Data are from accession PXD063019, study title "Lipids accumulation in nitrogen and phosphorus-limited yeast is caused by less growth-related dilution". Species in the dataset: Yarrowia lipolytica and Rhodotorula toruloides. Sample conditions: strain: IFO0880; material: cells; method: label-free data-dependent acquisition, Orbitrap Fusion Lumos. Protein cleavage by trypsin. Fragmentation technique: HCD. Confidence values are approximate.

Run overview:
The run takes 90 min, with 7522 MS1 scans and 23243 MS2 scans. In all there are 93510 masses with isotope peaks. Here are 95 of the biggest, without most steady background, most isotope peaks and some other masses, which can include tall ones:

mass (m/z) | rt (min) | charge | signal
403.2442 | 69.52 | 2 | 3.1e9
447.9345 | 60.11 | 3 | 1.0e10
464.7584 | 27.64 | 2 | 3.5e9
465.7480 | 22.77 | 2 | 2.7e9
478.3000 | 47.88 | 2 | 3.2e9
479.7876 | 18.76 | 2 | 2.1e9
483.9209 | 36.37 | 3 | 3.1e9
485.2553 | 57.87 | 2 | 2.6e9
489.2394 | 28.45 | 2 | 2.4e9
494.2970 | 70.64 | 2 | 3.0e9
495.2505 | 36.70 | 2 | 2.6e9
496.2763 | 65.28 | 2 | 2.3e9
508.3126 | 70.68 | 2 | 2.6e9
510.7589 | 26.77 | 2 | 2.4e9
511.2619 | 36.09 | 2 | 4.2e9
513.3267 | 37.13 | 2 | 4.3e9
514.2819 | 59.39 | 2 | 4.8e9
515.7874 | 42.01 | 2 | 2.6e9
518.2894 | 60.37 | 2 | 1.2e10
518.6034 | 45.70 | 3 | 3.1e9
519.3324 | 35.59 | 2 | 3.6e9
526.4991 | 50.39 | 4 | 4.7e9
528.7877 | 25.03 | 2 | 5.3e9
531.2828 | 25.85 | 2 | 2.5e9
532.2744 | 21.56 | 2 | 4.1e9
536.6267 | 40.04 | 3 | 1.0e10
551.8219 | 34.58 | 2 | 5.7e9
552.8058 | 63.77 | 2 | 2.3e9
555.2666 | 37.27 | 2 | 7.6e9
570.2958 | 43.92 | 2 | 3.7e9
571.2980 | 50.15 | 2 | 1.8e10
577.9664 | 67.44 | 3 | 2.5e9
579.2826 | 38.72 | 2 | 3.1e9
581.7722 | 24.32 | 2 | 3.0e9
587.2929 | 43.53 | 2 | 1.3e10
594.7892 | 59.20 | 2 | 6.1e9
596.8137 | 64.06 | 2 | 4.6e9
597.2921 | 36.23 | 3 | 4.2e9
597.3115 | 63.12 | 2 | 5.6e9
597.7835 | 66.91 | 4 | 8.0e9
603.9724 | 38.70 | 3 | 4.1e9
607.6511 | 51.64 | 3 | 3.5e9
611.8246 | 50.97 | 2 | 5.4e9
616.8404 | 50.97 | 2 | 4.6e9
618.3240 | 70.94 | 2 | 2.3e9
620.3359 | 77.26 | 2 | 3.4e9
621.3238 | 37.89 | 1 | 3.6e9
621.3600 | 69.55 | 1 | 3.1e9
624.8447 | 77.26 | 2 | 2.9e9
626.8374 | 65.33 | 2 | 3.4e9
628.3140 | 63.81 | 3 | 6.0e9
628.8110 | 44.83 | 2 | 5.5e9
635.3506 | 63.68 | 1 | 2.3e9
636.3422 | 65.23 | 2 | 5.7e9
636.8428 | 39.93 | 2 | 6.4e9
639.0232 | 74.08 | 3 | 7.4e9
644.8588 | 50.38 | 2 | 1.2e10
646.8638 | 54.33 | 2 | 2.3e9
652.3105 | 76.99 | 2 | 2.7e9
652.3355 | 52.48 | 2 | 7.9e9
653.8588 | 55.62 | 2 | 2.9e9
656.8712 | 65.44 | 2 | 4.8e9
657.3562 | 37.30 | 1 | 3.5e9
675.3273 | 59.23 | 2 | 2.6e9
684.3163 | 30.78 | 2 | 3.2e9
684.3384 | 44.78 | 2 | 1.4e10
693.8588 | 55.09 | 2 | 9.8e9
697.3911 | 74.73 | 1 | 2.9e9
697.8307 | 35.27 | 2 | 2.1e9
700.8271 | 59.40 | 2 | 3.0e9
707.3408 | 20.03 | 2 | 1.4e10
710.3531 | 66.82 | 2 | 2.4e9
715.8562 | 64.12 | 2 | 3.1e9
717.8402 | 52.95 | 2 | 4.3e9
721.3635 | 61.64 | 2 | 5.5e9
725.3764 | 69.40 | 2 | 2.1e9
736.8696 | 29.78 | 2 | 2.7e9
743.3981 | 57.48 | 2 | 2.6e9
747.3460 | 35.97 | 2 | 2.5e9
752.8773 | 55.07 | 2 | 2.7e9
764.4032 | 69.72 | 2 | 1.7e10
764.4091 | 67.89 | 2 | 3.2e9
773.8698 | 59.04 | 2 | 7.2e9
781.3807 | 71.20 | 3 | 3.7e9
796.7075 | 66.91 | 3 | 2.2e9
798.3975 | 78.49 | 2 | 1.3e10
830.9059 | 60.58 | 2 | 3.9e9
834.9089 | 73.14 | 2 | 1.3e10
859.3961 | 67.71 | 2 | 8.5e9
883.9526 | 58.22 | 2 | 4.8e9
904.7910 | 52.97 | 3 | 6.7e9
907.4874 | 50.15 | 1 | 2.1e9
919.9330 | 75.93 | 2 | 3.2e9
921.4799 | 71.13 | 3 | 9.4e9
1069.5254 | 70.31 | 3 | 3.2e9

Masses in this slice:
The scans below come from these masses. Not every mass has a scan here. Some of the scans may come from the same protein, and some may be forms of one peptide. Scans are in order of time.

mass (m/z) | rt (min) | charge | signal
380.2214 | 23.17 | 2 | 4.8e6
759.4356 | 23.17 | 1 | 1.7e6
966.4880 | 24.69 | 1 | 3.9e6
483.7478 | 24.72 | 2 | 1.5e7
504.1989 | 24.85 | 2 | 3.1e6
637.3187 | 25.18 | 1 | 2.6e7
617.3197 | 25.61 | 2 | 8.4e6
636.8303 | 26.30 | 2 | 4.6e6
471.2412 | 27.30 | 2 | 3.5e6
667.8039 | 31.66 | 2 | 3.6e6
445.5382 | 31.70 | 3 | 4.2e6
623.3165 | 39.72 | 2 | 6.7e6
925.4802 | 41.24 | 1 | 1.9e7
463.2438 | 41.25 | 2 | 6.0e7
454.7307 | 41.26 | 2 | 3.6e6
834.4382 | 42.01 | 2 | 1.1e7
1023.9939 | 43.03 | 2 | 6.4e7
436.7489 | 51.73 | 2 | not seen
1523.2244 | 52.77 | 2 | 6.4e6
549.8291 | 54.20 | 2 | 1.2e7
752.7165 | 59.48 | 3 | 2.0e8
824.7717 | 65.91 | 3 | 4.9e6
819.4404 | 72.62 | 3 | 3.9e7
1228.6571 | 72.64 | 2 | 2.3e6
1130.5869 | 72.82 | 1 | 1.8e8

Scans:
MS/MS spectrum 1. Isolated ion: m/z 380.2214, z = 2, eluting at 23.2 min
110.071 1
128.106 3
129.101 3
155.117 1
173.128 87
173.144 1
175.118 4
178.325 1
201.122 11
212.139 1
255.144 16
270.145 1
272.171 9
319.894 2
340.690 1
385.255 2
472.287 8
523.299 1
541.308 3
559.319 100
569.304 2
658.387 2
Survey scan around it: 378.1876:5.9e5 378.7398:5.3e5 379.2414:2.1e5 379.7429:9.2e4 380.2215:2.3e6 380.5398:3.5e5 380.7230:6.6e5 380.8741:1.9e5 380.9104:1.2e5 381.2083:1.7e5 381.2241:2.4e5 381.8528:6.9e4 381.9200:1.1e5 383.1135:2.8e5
Putative peptide: TVSSIPR - 99%
Source protein: Holocytochrome c-type synthase (FGENESH: predicted gene_2.209, A0A0K3C671)
What each peak is:
mz,ion
175.118,y1
272.171,y2
385.255,y3
472.287,y4
559.319,y5
658.387,y6
201.122,b2
255.144,y2-NH3
541.308,y5-H2O
270.145,b3-H2O
173.128,a2

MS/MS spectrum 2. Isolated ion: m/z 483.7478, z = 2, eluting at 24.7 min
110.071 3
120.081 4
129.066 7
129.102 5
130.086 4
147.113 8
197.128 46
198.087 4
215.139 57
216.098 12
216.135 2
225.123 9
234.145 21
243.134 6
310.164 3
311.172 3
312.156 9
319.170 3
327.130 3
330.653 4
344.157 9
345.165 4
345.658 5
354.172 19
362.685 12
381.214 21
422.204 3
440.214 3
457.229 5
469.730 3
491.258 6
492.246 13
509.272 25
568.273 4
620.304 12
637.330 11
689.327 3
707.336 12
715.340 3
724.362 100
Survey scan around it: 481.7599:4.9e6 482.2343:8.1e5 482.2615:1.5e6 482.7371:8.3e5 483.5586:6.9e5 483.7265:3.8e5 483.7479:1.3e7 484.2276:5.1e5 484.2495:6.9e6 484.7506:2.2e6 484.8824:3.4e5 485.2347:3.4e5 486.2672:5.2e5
Putative peptide: EISQQFSK - 99%
Source protein: BY PROTMAP: gi|472583649|gb|EMS21273.1| stress-induced-phosphoprotein 1 [Rhodosporidium toruloides NP11] gi|647403308|emb|CDR49450.1| RHTO0S26e02036g1_1 [Rhodosporidium toruloides] (FGENESH: predicted gene_4.209, A0A0K3CDB1)
What each peak is:
mz,ion
147.113,y1
234.145,y2
381.214,y3
509.272,y4
637.330,y5
319.170,y5 2+
724.362,y6
362.685,y6 2+
243.134,b2
129.102,y1-H2O
130.086,y1-NH3
216.135,y2-H2O
491.258,y4-H2O
492.246,y4-NH3
620.304,y5-NH3
310.164,y5-H2O 2+
707.336,y6-NH3
354.172,y6-NH3 2+
225.123,b2-H2O
312.156,b3-H2O
440.214,b4-H2O
568.273,b5-H2O
715.340,b6-H2O
215.139,a2
198.087,int SQ-H2O
216.098,int SQ
344.157,int SQQ
120.081,immonium F

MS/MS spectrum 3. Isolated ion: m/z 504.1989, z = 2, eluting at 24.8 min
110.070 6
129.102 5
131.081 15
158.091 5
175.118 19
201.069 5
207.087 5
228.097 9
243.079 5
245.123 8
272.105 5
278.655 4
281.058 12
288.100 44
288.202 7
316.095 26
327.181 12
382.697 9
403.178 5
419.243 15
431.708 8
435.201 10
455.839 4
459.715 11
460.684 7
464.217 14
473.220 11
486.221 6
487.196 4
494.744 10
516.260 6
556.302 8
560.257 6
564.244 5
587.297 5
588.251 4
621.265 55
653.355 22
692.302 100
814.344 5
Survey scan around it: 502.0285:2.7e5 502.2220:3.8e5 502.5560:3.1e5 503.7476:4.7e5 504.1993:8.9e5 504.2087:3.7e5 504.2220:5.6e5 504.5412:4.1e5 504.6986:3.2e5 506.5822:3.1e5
Putative peptide: SC(nem)AGEMER - 99%
Source protein: FGENESH: predicted gene_1.120 protein (FGENESH: predicted gene_1.120, A0A0K3C3V7)
What each peak is:
mz,ion
175.118,y1
435.201,y3
564.244,y4
621.265,y5
692.302,y6
460.684,y7 2+
316.095,b2
158.091,y1-NH3
288.100,a2

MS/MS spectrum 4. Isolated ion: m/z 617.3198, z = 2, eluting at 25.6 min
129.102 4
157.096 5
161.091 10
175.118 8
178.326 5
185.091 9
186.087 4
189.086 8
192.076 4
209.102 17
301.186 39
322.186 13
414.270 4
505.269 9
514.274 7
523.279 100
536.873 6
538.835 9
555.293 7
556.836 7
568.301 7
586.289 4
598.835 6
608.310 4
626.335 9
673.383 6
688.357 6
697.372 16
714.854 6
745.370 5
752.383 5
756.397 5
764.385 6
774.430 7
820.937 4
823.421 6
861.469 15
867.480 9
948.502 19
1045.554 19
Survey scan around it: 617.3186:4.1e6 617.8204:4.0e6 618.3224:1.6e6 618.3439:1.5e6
Putative peptide: TSPSSTSTALPGK - 99%
Source protein: FGENESH: predicted gene_1.120 protein (FGENESH: predicted gene_1.120, A0A0K3C3V7)
What each peak is:
mz,ion
301.186,y3
414.270,y4
673.383,y7
774.430,y8
861.469,y9
948.502,y10
1045.554,y11
523.279,y11 2+
189.086,b2
129.102,y1-H2O
514.274,y11-H2O 2+
161.091,a2
608.310,precursor-H2O 2+
157.096,int SP-CO
185.091,int SP

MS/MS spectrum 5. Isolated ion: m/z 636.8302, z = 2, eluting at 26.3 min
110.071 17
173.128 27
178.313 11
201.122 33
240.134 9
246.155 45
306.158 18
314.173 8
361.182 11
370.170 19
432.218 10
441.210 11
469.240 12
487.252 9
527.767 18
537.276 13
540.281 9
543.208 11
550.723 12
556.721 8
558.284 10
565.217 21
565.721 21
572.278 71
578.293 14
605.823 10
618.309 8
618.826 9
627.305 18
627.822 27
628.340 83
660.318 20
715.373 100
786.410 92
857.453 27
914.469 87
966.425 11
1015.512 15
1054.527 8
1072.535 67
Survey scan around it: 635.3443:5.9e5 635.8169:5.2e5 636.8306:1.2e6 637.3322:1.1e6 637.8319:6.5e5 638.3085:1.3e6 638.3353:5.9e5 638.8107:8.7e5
Putative peptide: VTGTGAASPVADAR - 99%
Source protein: FGENESH: predicted gene_1.120 protein (FGENESH: predicted gene_1.120, A0A0K3C3V7)
What each peak is:
mz,ion
246.155,y2
361.182,y3
432.218,y4
628.340,y6
715.373,y7
786.410,y8
857.453,y9
914.469,y10
1015.512,y11
1072.535,y12
201.122,b2
487.252,b6
558.284,b7
1054.527,y12-H2O
527.767,y12-H2O 2+
578.293,y13-H2O 2+
240.134,b3-H2O
469.240,b6-H2O
540.281,b7-H2O
627.305,b8-H2O
173.128,a2
627.822,precursor-H2O 2+

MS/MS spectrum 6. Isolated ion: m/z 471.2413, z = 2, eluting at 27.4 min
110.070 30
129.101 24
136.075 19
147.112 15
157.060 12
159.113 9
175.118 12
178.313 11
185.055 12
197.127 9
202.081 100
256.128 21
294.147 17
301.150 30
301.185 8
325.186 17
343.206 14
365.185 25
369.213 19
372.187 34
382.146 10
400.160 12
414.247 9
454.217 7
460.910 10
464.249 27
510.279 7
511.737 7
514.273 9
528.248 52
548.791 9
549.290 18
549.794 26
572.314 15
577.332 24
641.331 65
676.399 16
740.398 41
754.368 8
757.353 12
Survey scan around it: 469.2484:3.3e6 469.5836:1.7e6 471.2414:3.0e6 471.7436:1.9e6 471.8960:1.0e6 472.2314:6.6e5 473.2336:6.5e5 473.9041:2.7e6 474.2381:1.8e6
Putative peptide: SNVLYAM(ox)K - 99%
Source protein: BY PROTMAP: gi|472583649|gb|EMS21273.1| stress-induced-phosphoprotein 1 [Rhodosporidium toruloides NP11] gi|647403308|emb|CDR49450.1| RHTO0S26e02036g1_1 [Rhodosporidium toruloides] (FGENESH: predicted gene_4.209, A0A0K3CDB1)
What each peak is:
mz,ion
147.112,y1
294.147,y2
365.185,y3
528.248,y4
641.331,y5
740.398,y6
202.081,b2
301.150,b3
129.101,y1-H2O
301.185,y3-CH4SO
464.249,y4-CH4SO
577.332,y5-CH4SO
676.399,y6-CH4SO
185.055,b2-NH3
136.075,immonium Y

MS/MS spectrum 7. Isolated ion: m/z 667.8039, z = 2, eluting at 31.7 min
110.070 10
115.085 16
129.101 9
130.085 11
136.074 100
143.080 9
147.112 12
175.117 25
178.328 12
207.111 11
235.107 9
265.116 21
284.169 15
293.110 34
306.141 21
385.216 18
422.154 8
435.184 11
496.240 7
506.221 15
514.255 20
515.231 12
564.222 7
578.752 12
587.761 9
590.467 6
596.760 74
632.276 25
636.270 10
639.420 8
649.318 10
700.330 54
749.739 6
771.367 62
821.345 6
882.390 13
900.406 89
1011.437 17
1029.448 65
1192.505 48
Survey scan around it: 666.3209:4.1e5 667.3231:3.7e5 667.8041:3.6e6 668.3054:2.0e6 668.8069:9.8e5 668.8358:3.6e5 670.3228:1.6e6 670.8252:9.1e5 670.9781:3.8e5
Putative peptide: AAYEQ(deam)AWETHK - 99%
Source protein: BY PROTMAP: gi|472583649|gb|EMS21273.1| stress-induced-phosphoprotein 1 [Rhodosporidium toruloides NP11] gi|647403308|emb|CDR49450.1| RHTO0S26e02036g1_1 [Rhodosporidium toruloides] (FGENESH: predicted gene_4.209, A0A0K3CDB1)
What each peak is:
mz,ion
147.112,y1
284.169,y2
385.216,y3
514.255,y4
700.330,y5
771.367,y6
900.406,y7
1029.448,y8
515.231,y8 2+
1192.505,y9
596.760,y9 2+
632.276,y10 2+
143.080,b2
306.141,b3
435.184,b4
564.222,b5
821.345,b7
129.101,y1-H2O
130.085,y1-NH3
496.240,y4-H2O
882.390,y7-H2O
1011.437,y8-H2O
506.221,y8-H2O 2+
587.761,y9-H2O 2+
115.085,a2
207.111,int AY-CO
235.107,int AY
265.116,int YE-CO
293.110,int YE
422.154,int YEQ(deam)
110.070,immonium H
136.074,immonium Y

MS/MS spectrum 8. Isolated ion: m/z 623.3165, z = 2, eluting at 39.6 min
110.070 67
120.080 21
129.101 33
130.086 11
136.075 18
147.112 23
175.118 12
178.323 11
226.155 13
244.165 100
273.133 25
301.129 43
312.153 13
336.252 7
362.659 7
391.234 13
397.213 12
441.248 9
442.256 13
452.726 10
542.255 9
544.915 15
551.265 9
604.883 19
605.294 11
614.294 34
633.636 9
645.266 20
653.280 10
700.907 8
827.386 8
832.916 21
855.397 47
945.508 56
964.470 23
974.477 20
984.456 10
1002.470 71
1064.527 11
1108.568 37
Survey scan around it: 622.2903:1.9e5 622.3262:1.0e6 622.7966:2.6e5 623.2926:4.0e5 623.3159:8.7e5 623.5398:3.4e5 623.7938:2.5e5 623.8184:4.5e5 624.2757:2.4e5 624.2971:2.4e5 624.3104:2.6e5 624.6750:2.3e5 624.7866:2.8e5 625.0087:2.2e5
Putative peptide: HYEQSPLFPK - 99%
Source protein: Translation initiation factor eIF2B subunit epsilon (FGENESH: predicted gene_17.104, A0A0K3CS94)
What each peak is:
mz,ion
147.112,y1
244.165,y2
391.234,y3
945.508,y8
1108.568,y9
301.129,b2
645.266,b5
855.397,b7
1002.470,b8
129.101,y1-H2O
130.086,y1-NH3
226.155,y2-H2O
362.659,b6-H2O 2+
984.456,b8-H2O
273.133,a2
974.477,a8
110.070,immonium H
120.080,immonium F
136.075,immonium Y

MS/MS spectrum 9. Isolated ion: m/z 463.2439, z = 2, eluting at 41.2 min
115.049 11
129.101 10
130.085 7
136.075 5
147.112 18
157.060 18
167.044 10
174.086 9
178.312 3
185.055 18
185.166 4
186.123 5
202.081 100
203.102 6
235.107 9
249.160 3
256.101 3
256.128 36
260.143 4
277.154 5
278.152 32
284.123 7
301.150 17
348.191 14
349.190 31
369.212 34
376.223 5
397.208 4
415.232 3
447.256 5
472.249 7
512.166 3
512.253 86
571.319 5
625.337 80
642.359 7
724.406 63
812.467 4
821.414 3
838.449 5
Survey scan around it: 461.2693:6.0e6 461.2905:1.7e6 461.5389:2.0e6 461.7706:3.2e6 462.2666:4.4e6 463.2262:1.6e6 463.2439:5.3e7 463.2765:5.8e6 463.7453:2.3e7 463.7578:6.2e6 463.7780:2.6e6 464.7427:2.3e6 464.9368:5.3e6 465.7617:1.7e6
Relative to scan 6, this peptide measures about 15.99 Da lighter. The peaks in common include that scan's b2, b3 and y1. Moved by the same mass: that scan's y2 to 278.152, y3 to 349.190, y4 to 512.253, y5 to 625.337, y6 to 724.406.
Putative peptide: SNVLYAMK - 99%
Source protein: BY PROTMAP: gi|472583649|gb|EMS21273.1| stress-induced-phosphoprotein 1 [Rhodosporidium toruloides NP11] gi|647403308|emb|CDR49450.1| RHTO0S26e02036g1_1 [Rhodosporidium toruloides] (FGENESH: predicted gene_4.209, A0A0K3CDB1)
What each peak is:
mz,ion
147.112,y1
278.152,y2
349.190,y3
512.253,y4
625.337,y5
724.406,y6
838.449,y7
202.081,b2
301.150,b3
129.101,y1-H2O
130.085,y1-NH3
260.143,y2-H2O
821.414,y7-NH3
185.055,b2-NH3
284.123,b3-NH3
397.208,b4-NH3
174.086,a2
235.107,int YA
249.160,int LY-CO
277.154,int LY
348.191,int LYA
376.223,int VLY
447.256,int VLYA
136.075,immonium Y
Probably co-isolated: LGLAVGPNGK, 2+, precursor 463.28. Ions: y4 415.232, y5 472.249, y6 571.319, y7 642.359

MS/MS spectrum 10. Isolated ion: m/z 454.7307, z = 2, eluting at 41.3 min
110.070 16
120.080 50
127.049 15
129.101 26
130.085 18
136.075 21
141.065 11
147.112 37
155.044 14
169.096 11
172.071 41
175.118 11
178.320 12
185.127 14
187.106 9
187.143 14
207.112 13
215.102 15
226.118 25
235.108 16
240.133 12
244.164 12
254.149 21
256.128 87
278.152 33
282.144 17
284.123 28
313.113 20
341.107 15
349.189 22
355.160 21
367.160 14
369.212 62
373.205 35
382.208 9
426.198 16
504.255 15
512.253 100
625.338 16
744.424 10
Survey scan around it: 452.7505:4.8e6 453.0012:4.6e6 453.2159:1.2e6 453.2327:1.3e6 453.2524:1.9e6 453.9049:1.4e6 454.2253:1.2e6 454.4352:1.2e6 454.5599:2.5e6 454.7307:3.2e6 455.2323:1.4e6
Relative to scan 9, this peptide measures about 17.03 Da lighter. Shared peaks include that scan's y1, y2, y3, y4 and y5. Shifted by that mass: that scan's b3 to 284.123.
Putative peptide: SN(-nh3)VLYAMK - 70%
Source protein: BY PROTMAP: gi|472583649|gb|EMS21273.1| stress-induced-phosphoprotein 1 [Rhodosporidium toruloides NP11] gi|647403308|emb|CDR49450.1| RHTO0S26e02036g1_1 [Rhodosporidium toruloides] (FGENESH: predicted gene_4.209, A0A0K3CDB1), if the peptide is right
What each peak is:
mz,ion
147.112,y1
278.152,y2
349.189,y3
512.253,y4
625.338,y5
284.123,b3
129.101,y1-H2O
130.085,y1-NH3
256.128,a3
136.075,immonium Y

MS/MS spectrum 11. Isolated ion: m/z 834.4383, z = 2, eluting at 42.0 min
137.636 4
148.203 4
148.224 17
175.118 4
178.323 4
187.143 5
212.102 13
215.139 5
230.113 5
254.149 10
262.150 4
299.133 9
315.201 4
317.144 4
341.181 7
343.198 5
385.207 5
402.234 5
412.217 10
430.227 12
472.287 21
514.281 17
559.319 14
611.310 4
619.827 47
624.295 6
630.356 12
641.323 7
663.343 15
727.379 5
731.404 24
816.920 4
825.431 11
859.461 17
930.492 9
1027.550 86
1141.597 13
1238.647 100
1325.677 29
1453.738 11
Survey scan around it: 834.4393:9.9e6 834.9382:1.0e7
Putative peptide: LTGASPNPAQTASPLSR - 99%
Source protein: ABC transporter (AAT19DRAFT_11266, A0A2S9ZXQ0)
What each peak is:
mz,ion
175.118,y1
262.150,y2
472.287,y4
559.319,y5
630.356,y6
731.404,y7
859.461,y8
930.492,y9
1027.550,y10
514.281,y10 2+
1141.597,y11
1238.647,y12
619.827,y12 2+
1325.677,y13
663.343,y13 2+
1453.738,y15
215.139,b2
343.198,b4
430.227,b5
641.323,b7
611.310,y12-NH3 2+
254.149,b3-H2O
412.217,b5-H2O
624.295,b7-NH3
187.143,a2
315.201,a4
402.234,a5
825.431,precursor-H2O 2+
212.102,int PN
230.113,int QT
299.133,int SPN
317.144,int TGAS
385.207,int SPLS

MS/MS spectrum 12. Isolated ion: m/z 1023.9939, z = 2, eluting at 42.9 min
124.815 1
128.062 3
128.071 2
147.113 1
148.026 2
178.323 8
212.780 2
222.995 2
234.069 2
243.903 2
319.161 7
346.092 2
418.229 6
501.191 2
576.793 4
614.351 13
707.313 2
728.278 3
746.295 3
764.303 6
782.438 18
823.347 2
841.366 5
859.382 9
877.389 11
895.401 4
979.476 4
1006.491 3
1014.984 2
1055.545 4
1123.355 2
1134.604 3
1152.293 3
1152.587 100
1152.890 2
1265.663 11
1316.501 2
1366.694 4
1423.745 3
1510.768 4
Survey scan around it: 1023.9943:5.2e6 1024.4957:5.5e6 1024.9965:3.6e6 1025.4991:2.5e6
Putative peptide: STSSSSSGTLPGSEPAPVVGDK - 90%
Source protein: ABC-2 type transporter-domain containing protein (AAT19DRAFT_14911, A0A2T0A989)
What each peak is:
mz,ion
147.113,y1
319.161,y3
418.229,y4
614.351,y6
782.438,y8
1055.545,y11
1152.587,y12
576.793,y12 2+
1265.663,y13
1423.745,y15
1510.768,y16
895.401,b10
764.303,b9-H2O
877.389,b10-H2O
1014.984,precursor-H2O 2+

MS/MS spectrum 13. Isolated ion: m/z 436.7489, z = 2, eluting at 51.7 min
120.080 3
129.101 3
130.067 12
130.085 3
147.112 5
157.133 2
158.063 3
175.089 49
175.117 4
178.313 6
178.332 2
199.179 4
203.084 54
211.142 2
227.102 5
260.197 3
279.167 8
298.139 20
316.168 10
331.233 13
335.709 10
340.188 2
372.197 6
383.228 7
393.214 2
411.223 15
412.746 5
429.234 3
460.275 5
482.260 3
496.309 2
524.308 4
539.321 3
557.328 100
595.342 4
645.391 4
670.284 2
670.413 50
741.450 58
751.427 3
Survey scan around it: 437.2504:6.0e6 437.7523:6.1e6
Putative peptide: MALPEALK - 99%
Source protein: BY PROTMAP: gi|472583649|gb|EMS21273.1| stress-induced-phosphoprotein 1 [Rhodosporidium toruloides NP11] gi|647403308|emb|CDR49450.1| RHTO0S26e02036g1_1 [Rhodosporidium toruloides] (FGENESH: predicted gene_4.209, A0A0K3CDB1)
What each peak is:
mz,ion
147.112,y1
260.197,y2
331.233,y3
460.275,y4
557.328,y5
279.167,y5 2+
670.413,y6
335.709,y6 2+
741.450,y7
203.084,b2
316.168,b3
129.101,y1-H2O
130.085,y1-NH3
539.321,y5-H2O
175.089,a2
211.142,int LP
227.102,int PE
298.139,int PEA
340.188,int LPE
411.223,int ALPE

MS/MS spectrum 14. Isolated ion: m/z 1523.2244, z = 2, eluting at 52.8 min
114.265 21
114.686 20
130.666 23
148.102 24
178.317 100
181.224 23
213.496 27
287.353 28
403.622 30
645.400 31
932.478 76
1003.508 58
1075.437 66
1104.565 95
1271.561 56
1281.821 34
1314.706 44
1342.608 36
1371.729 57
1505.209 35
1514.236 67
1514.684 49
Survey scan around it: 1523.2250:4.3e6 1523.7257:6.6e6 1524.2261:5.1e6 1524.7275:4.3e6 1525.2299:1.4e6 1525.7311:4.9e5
Putative peptide: APSSTSSASAC(nem)PVASSSAGPITAGTQATQQAK - 90%
Source protein: Holocytochrome c-type synthase (FGENESH: predicted gene_2.209, A0A0K3C671)
What each peak is:
mz,ion
932.478,y9
1003.508,y10
1104.565,y11
1314.706,y13
1371.729,y14
1075.437,b11
1271.561,b13
1342.608,b14
1514.236,precursor-H2O 2+

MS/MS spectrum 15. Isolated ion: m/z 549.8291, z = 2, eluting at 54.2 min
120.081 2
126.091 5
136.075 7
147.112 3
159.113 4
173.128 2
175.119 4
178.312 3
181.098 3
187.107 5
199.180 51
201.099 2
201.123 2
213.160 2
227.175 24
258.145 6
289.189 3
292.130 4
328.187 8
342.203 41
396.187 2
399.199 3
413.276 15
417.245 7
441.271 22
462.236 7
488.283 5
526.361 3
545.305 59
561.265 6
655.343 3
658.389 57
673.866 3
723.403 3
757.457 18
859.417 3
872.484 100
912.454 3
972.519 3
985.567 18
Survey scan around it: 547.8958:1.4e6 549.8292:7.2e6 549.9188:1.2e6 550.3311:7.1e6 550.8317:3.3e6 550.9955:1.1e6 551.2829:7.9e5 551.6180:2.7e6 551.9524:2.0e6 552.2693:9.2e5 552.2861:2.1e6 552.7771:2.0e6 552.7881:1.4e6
Putative peptide: ILDVIGAGAAAK - 99%
Source protein: ABC-2 type transporter-domain containing protein (AAT19DRAFT_14911, A0A2T0A989)
What each peak is:
mz,ion
147.112,y1
289.189,y3
417.245,y5
488.283,y6
545.305,y7
658.389,y8
757.457,y9
872.484,y10
985.567,y11
227.175,b2
342.203,b3
441.271,b4
201.123,y2-NH3
199.180,a2
413.276,a4
213.160,int VI
328.187,int LDV

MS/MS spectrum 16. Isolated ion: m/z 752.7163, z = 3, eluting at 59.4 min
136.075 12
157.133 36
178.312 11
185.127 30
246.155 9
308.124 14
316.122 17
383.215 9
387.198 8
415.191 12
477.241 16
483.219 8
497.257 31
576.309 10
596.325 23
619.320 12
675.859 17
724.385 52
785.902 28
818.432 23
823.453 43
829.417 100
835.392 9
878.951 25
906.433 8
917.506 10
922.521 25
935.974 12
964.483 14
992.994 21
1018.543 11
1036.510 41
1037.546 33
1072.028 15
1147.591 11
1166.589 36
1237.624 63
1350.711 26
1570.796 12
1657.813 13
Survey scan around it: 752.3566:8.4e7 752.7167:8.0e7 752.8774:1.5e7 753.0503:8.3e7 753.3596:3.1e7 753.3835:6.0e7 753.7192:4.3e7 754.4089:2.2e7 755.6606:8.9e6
Putative peptide: LASGGNVSGYIAEDVVQVNHAR - 99%
Source protein: RNA pol II accessory factor, Cdc73 family-domain containing protein (FGENESH: predicted gene_15.227, A0A0K3CRG5)
What each peak is:
mz,ion
246.155,y2
383.215,y3
497.257,y4
596.325,y5
724.385,y6
823.453,y7
922.521,y8
1037.546,y9
1166.589,y10
1237.624,y11
619.320,y11 2+
1350.711,y12
675.859,y12 2+
1570.796,y14
785.902,y14 2+
1657.813,y15
829.417,y15 2+
878.951,y16 2+
935.974,y17 2+
964.483,y18 2+
992.994,y19 2+
1036.510,y20 2+
1072.028,y21 2+
185.127,b2
906.433,b10
483.219,b6-NH3
157.133,a2
308.124,int SGY
136.075,immonium Y
Probably co-isolated: EDIETVELVGGSTR, 2+, precursor 752.88. Ions: y5 477.241, y6 576.309, y8 818.432, y9 917.506, y11 1147.591

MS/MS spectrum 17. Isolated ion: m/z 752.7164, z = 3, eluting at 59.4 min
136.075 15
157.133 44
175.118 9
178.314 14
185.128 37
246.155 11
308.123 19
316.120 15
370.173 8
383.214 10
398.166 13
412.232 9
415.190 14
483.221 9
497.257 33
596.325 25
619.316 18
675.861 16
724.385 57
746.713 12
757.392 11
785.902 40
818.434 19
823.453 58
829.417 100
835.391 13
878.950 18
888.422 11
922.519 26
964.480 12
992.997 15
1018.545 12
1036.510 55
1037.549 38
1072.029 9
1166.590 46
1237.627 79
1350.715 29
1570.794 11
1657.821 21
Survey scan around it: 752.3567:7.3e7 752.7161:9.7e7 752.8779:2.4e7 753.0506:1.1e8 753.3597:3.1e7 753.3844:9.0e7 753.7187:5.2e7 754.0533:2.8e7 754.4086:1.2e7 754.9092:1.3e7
The same precursor as scan 16 and at about the same time. Shared peaks include that scan's y14 2+, y15, y15 2+, y16 2+, y18 2+, y19 2+, y20 2+ and y21 2+.
Putative peptide: LASGGNVSGYIAEDVVQVNHAR - 99%
Source protein: RNA pol II accessory factor, Cdc73 family-domain containing protein (FGENESH: predicted gene_15.227, A0A0K3CRG5)
What each peak is:
mz,ion
175.118,y1
246.155,y2
383.214,y3
497.257,y4
596.325,y5
724.385,y6
823.453,y7
412.232,y7 2+
922.519,y8
1037.549,y9
1166.590,y10
1237.627,y11
619.316,y11 2+
1350.715,y12
675.861,y12 2+
757.392,y13 2+
1570.794,y14
785.902,y14 2+
1657.821,y15
829.417,y15 2+
878.950,y16 2+
964.480,y18 2+
992.997,y19 2+
1036.510,y20 2+
1072.029,y21 2+
185.128,b2
483.221,b6-NH3
888.422,b10-H2O
157.133,a2
746.713,precursor-H2O 3+
308.123,int SGY
136.075,immonium Y

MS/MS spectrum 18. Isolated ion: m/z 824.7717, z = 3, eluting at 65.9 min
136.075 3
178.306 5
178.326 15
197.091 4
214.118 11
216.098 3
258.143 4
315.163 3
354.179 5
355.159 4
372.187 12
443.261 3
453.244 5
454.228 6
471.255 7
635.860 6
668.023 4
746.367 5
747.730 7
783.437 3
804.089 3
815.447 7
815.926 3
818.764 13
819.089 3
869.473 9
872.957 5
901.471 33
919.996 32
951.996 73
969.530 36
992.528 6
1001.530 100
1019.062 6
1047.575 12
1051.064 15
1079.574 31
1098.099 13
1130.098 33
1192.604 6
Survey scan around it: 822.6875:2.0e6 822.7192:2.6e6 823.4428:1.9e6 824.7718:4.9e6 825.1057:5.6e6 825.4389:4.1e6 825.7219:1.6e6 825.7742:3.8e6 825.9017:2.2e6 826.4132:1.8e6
Putative peptide: VNTGVVTGDM(ox)LVNGRPLPVSFQR - 90%
Source protein: ABC-2 type transporter-domain containing protein (AAT19DRAFT_14911, A0A2T0A989)
What each peak is:
mz,ion
635.860,y11 2+
815.447,y14 2+
872.957,y15 2+
901.471,y16 2+
951.996,y17 2+
1001.530,y18 2+
1051.064,y19 2+
1079.574,y20 2+
1130.098,y21 2+
214.118,b2
315.163,b3
372.187,b4
471.255,b5
869.473,y16-CH4SO 2+
919.996,y17-CH4SO 2+
969.530,y18-CH4SO 2+
992.528,y18-H2O 2+
1019.062,y19-CH4SO 2+
1047.575,y20-CH4SO 2+
1098.099,y21-CH4SO 2+
197.091,b2-NH3
354.179,b4-H2O
355.159,b4-NH3
453.244,b5-H2O
454.228,b5-NH3
443.261,a5
818.764,precursor-H2O 3+
819.089,precursor-NH3 3+
216.098,int NT
258.143,int TGV

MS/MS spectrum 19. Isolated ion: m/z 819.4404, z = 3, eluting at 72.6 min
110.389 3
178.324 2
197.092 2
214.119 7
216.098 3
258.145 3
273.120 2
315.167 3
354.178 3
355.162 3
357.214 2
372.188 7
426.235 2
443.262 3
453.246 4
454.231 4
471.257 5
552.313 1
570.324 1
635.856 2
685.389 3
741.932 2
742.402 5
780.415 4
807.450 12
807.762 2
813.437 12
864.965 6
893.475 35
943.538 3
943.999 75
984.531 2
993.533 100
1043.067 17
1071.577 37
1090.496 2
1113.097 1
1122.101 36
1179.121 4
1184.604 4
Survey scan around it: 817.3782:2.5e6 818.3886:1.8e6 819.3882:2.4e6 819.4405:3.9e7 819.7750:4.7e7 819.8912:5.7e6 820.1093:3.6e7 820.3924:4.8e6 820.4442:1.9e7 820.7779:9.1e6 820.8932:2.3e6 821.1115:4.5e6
Compared with scan 18, this peptide measures about 15.99 Da lighter. Shared peaks include that scan's b2, b3, b4, b5 and y11 2+. Moved by the same mass, divided by the ion's charge: scan 18's y14 2+ to 807.450, y15 2+ to 864.965, y16 2+ to 893.475, y17 2+ to 943.999, y18 2+ to 993.533.
Putative peptide: VNTGVVTGDMLVNGRPLPVSFQR - 99%
Source protein: ABC-2 type transporter-domain containing protein (AAT19DRAFT_14911, A0A2T0A989)
What each peak is:
mz,ion
943.538,y8
635.856,y11 2+
685.389,y12 2+
741.932,y13 2+
807.450,y14 2+
864.965,y15 2+
893.475,y16 2+
943.999,y17 2+
993.533,y18 2+
1043.067,y19 2+
1071.577,y20 2+
1122.101,y21 2+
1179.121,y22 2+
214.119,b2
315.167,b3
372.188,b4
471.257,b5
570.324,b6
984.531,y18-H2O 2+
1113.097,y21-H2O 2+
197.092,b2-NH3
354.178,b4-H2O
355.162,b4-NH3
453.246,b5-H2O
454.231,b5-NH3
552.313,b6-H2O
443.262,a5
813.437,precursor-H2O 3+
216.098,int NT
258.145,int TGV
273.120,int NTG
357.214,int TGVV

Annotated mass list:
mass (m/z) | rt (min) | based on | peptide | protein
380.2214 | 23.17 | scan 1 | TVSSIPR | Holocytochrome c-type synthase (A0A0K3C671)
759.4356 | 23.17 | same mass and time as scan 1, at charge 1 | TVSSIPR | Holocytochrome c-type synthase (A0A0K3C671)
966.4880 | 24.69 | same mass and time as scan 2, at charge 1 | EISQQFSK | BY PROTMAP: gi|472583649|gb|EMS21273.1| stress-induced-phosphoprotein 1 [Rhodosporidium toruloides NP11] gi|647403308|emb|CDR49450.1| RHTO0S26e02036g1_1 [Rhodosporidium toruloides] (A0A0K3CDB1)
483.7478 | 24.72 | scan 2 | EISQQFSK | BY PROTMAP: gi|472583649|gb|EMS21273.1| stress-induced-phosphoprotein 1 [Rhodosporidium toruloides NP11] gi|647403308|emb|CDR49450.1| RHTO0S26e02036g1_1 [Rhodosporidium toruloides] (A0A0K3CDB1)
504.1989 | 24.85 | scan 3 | SC(nem)AGEMER | FGENESH: predicted gene_1.120 protein (A0A0K3C3V7)
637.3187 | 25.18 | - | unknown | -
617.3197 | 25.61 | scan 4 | TSPSSTSTALPGK | FGENESH: predicted gene_1.120 protein (A0A0K3C3V7)
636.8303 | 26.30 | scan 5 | VTGTGAASPVADAR | FGENESH: predicted gene_1.120 protein (A0A0K3C3V7)
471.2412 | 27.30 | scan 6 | SNVLYAM(ox)K | BY PROTMAP: gi|472583649|gb|EMS21273.1| stress-induced-phosphoprotein 1 [Rhodosporidium toruloides NP11] gi|647403308|emb|CDR49450.1| RHTO0S26e02036g1_1 [Rhodosporidium toruloides] (A0A0K3CDB1)
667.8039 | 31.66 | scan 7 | AAYEQ(deam)AWETHK | BY PROTMAP: gi|472583649|gb|EMS21273.1| stress-induced-phosphoprotein 1 [Rhodosporidium toruloides NP11] gi|647403308|emb|CDR49450.1| RHTO0S26e02036g1_1 [Rhodosporidium toruloides] (A0A0K3CDB1)
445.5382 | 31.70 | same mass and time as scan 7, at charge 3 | AAYEQ(deam)AWETHK | BY PROTMAP: gi|472583649|gb|EMS21273.1| stress-induced-phosphoprotein 1 [Rhodosporidium toruloides NP11] gi|647403308|emb|CDR49450.1| RHTO0S26e02036g1_1 [Rhodosporidium toruloides] (A0A0K3CDB1)
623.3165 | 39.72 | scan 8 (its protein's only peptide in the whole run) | HYEQSPLFPK | Translation initiation factor eIF2B subunit epsilon (A0A0K3CS94) (rests on one peptide)
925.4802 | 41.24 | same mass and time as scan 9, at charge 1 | SNVLYAMK | BY PROTMAP: gi|472583649|gb|EMS21273.1| stress-induced-phosphoprotein 1 [Rhodosporidium toruloides NP11] gi|647403308|emb|CDR49450.1| RHTO0S26e02036g1_1 [Rhodosporidium toruloides] (A0A0K3CDB1)
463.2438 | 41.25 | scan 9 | SNVLYAMK | BY PROTMAP: gi|472583649|gb|EMS21273.1| stress-induced-phosphoprotein 1 [Rhodosporidium toruloides NP11] gi|647403308|emb|CDR49450.1| RHTO0S26e02036g1_1 [Rhodosporidium toruloides] (A0A0K3CDB1)
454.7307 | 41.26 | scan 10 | SN(-nh3)VLYAMK (uncertain) | BY PROTMAP: gi|472583649|gb|EMS21273.1| stress-induced-phosphoprotein 1 [Rhodosporidium toruloides NP11] gi|647403308|emb|CDR49450.1| RHTO0S26e02036g1_1 [Rhodosporidium toruloides] (A0A0K3CDB1), if the peptide is right
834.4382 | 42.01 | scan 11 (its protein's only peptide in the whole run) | LTGASPNPAQTASPLSR | ABC transporter (A0A2S9ZXQ0) (rests on one peptide)
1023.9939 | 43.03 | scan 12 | STSSSSSGTLPGSEPAPVVGDK | ABC-2 type transporter-domain containing protein (A0A2T0A989)
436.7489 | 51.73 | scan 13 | MALPEALK | BY PROTMAP: gi|472583649|gb|EMS21273.1| stress-induced-phosphoprotein 1 [Rhodosporidium toruloides NP11] gi|647403308|emb|CDR49450.1| RHTO0S26e02036g1_1 [Rhodosporidium toruloides] (A0A0K3CDB1)
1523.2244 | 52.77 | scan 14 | APSSTSSASAC(nem)PVASSSAGPITAGTQATQQAK | Holocytochrome c-type synthase (A0A0K3C671)
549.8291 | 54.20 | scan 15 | ILDVIGAGAAAK | ABC-2 type transporter-domain containing protein (A0A2T0A989)
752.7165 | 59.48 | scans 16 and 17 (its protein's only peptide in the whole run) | LASGGNVSGYIAEDVVQVNHAR | RNA pol II accessory factor, Cdc73 family-domain containing protein (A0A0K3CRG5) (rests on one peptide)
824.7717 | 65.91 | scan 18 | VNTGVVTGDM(ox)LVNGRPLPVSFQR | ABC-2 type transporter-domain containing protein (A0A2T0A989)
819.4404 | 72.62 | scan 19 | VNTGVVTGDMLVNGRPLPVSFQR | ABC-2 type transporter-domain containing protein (A0A2T0A989)
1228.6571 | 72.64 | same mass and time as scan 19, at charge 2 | VNTGVVTGDMLVNGRPLPVSFQR | ABC-2 type transporter-domain containing protein (A0A2T0A989)
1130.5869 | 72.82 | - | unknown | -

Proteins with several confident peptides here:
- Scans 1 and 14: 2 peptides of Holocytochrome c-type synthase (FGENESH: predicted gene_2.209, A0A0K3C671). These scans cover residues 75-113 of its 307 residues.
- Scans 2, 6, 7, 9 and 13: 4 peptides of BY PROTMAP: gi|472583649|gb|EMS21273.1| stress-induced-phosphoprotein 1 [Rhodosporidium toruloides NP11] gi|647403308|emb|CDR49450.1| RHTO0S26e02036g1_1 [Rhodosporidium toruloides] (FGENESH: predicted gene_4.209, A0A0K3CDB1). These scans cover residues 31-41, 192-199, 219-226 and 250-257 of its 335 residues. Scan 10 may belong here too.
- Scans 3, 4 and 5: 3 peptides of FGENESH: predicted gene_1.120 protein (FGENESH: predicted gene_1.120, A0A0K3C3V7). These scans cover residues 227-240, 950-962 and 1186-1193 of its 1387 residues.
- Scans 12, 15, 18 and 19: 3 peptides of ABC-2 type transporter-domain containing protein (AAT19DRAFT_14911, A0A2T0A989). These scans cover residues 91-112, 971-993 and 1174-1185 of its 1590 residues.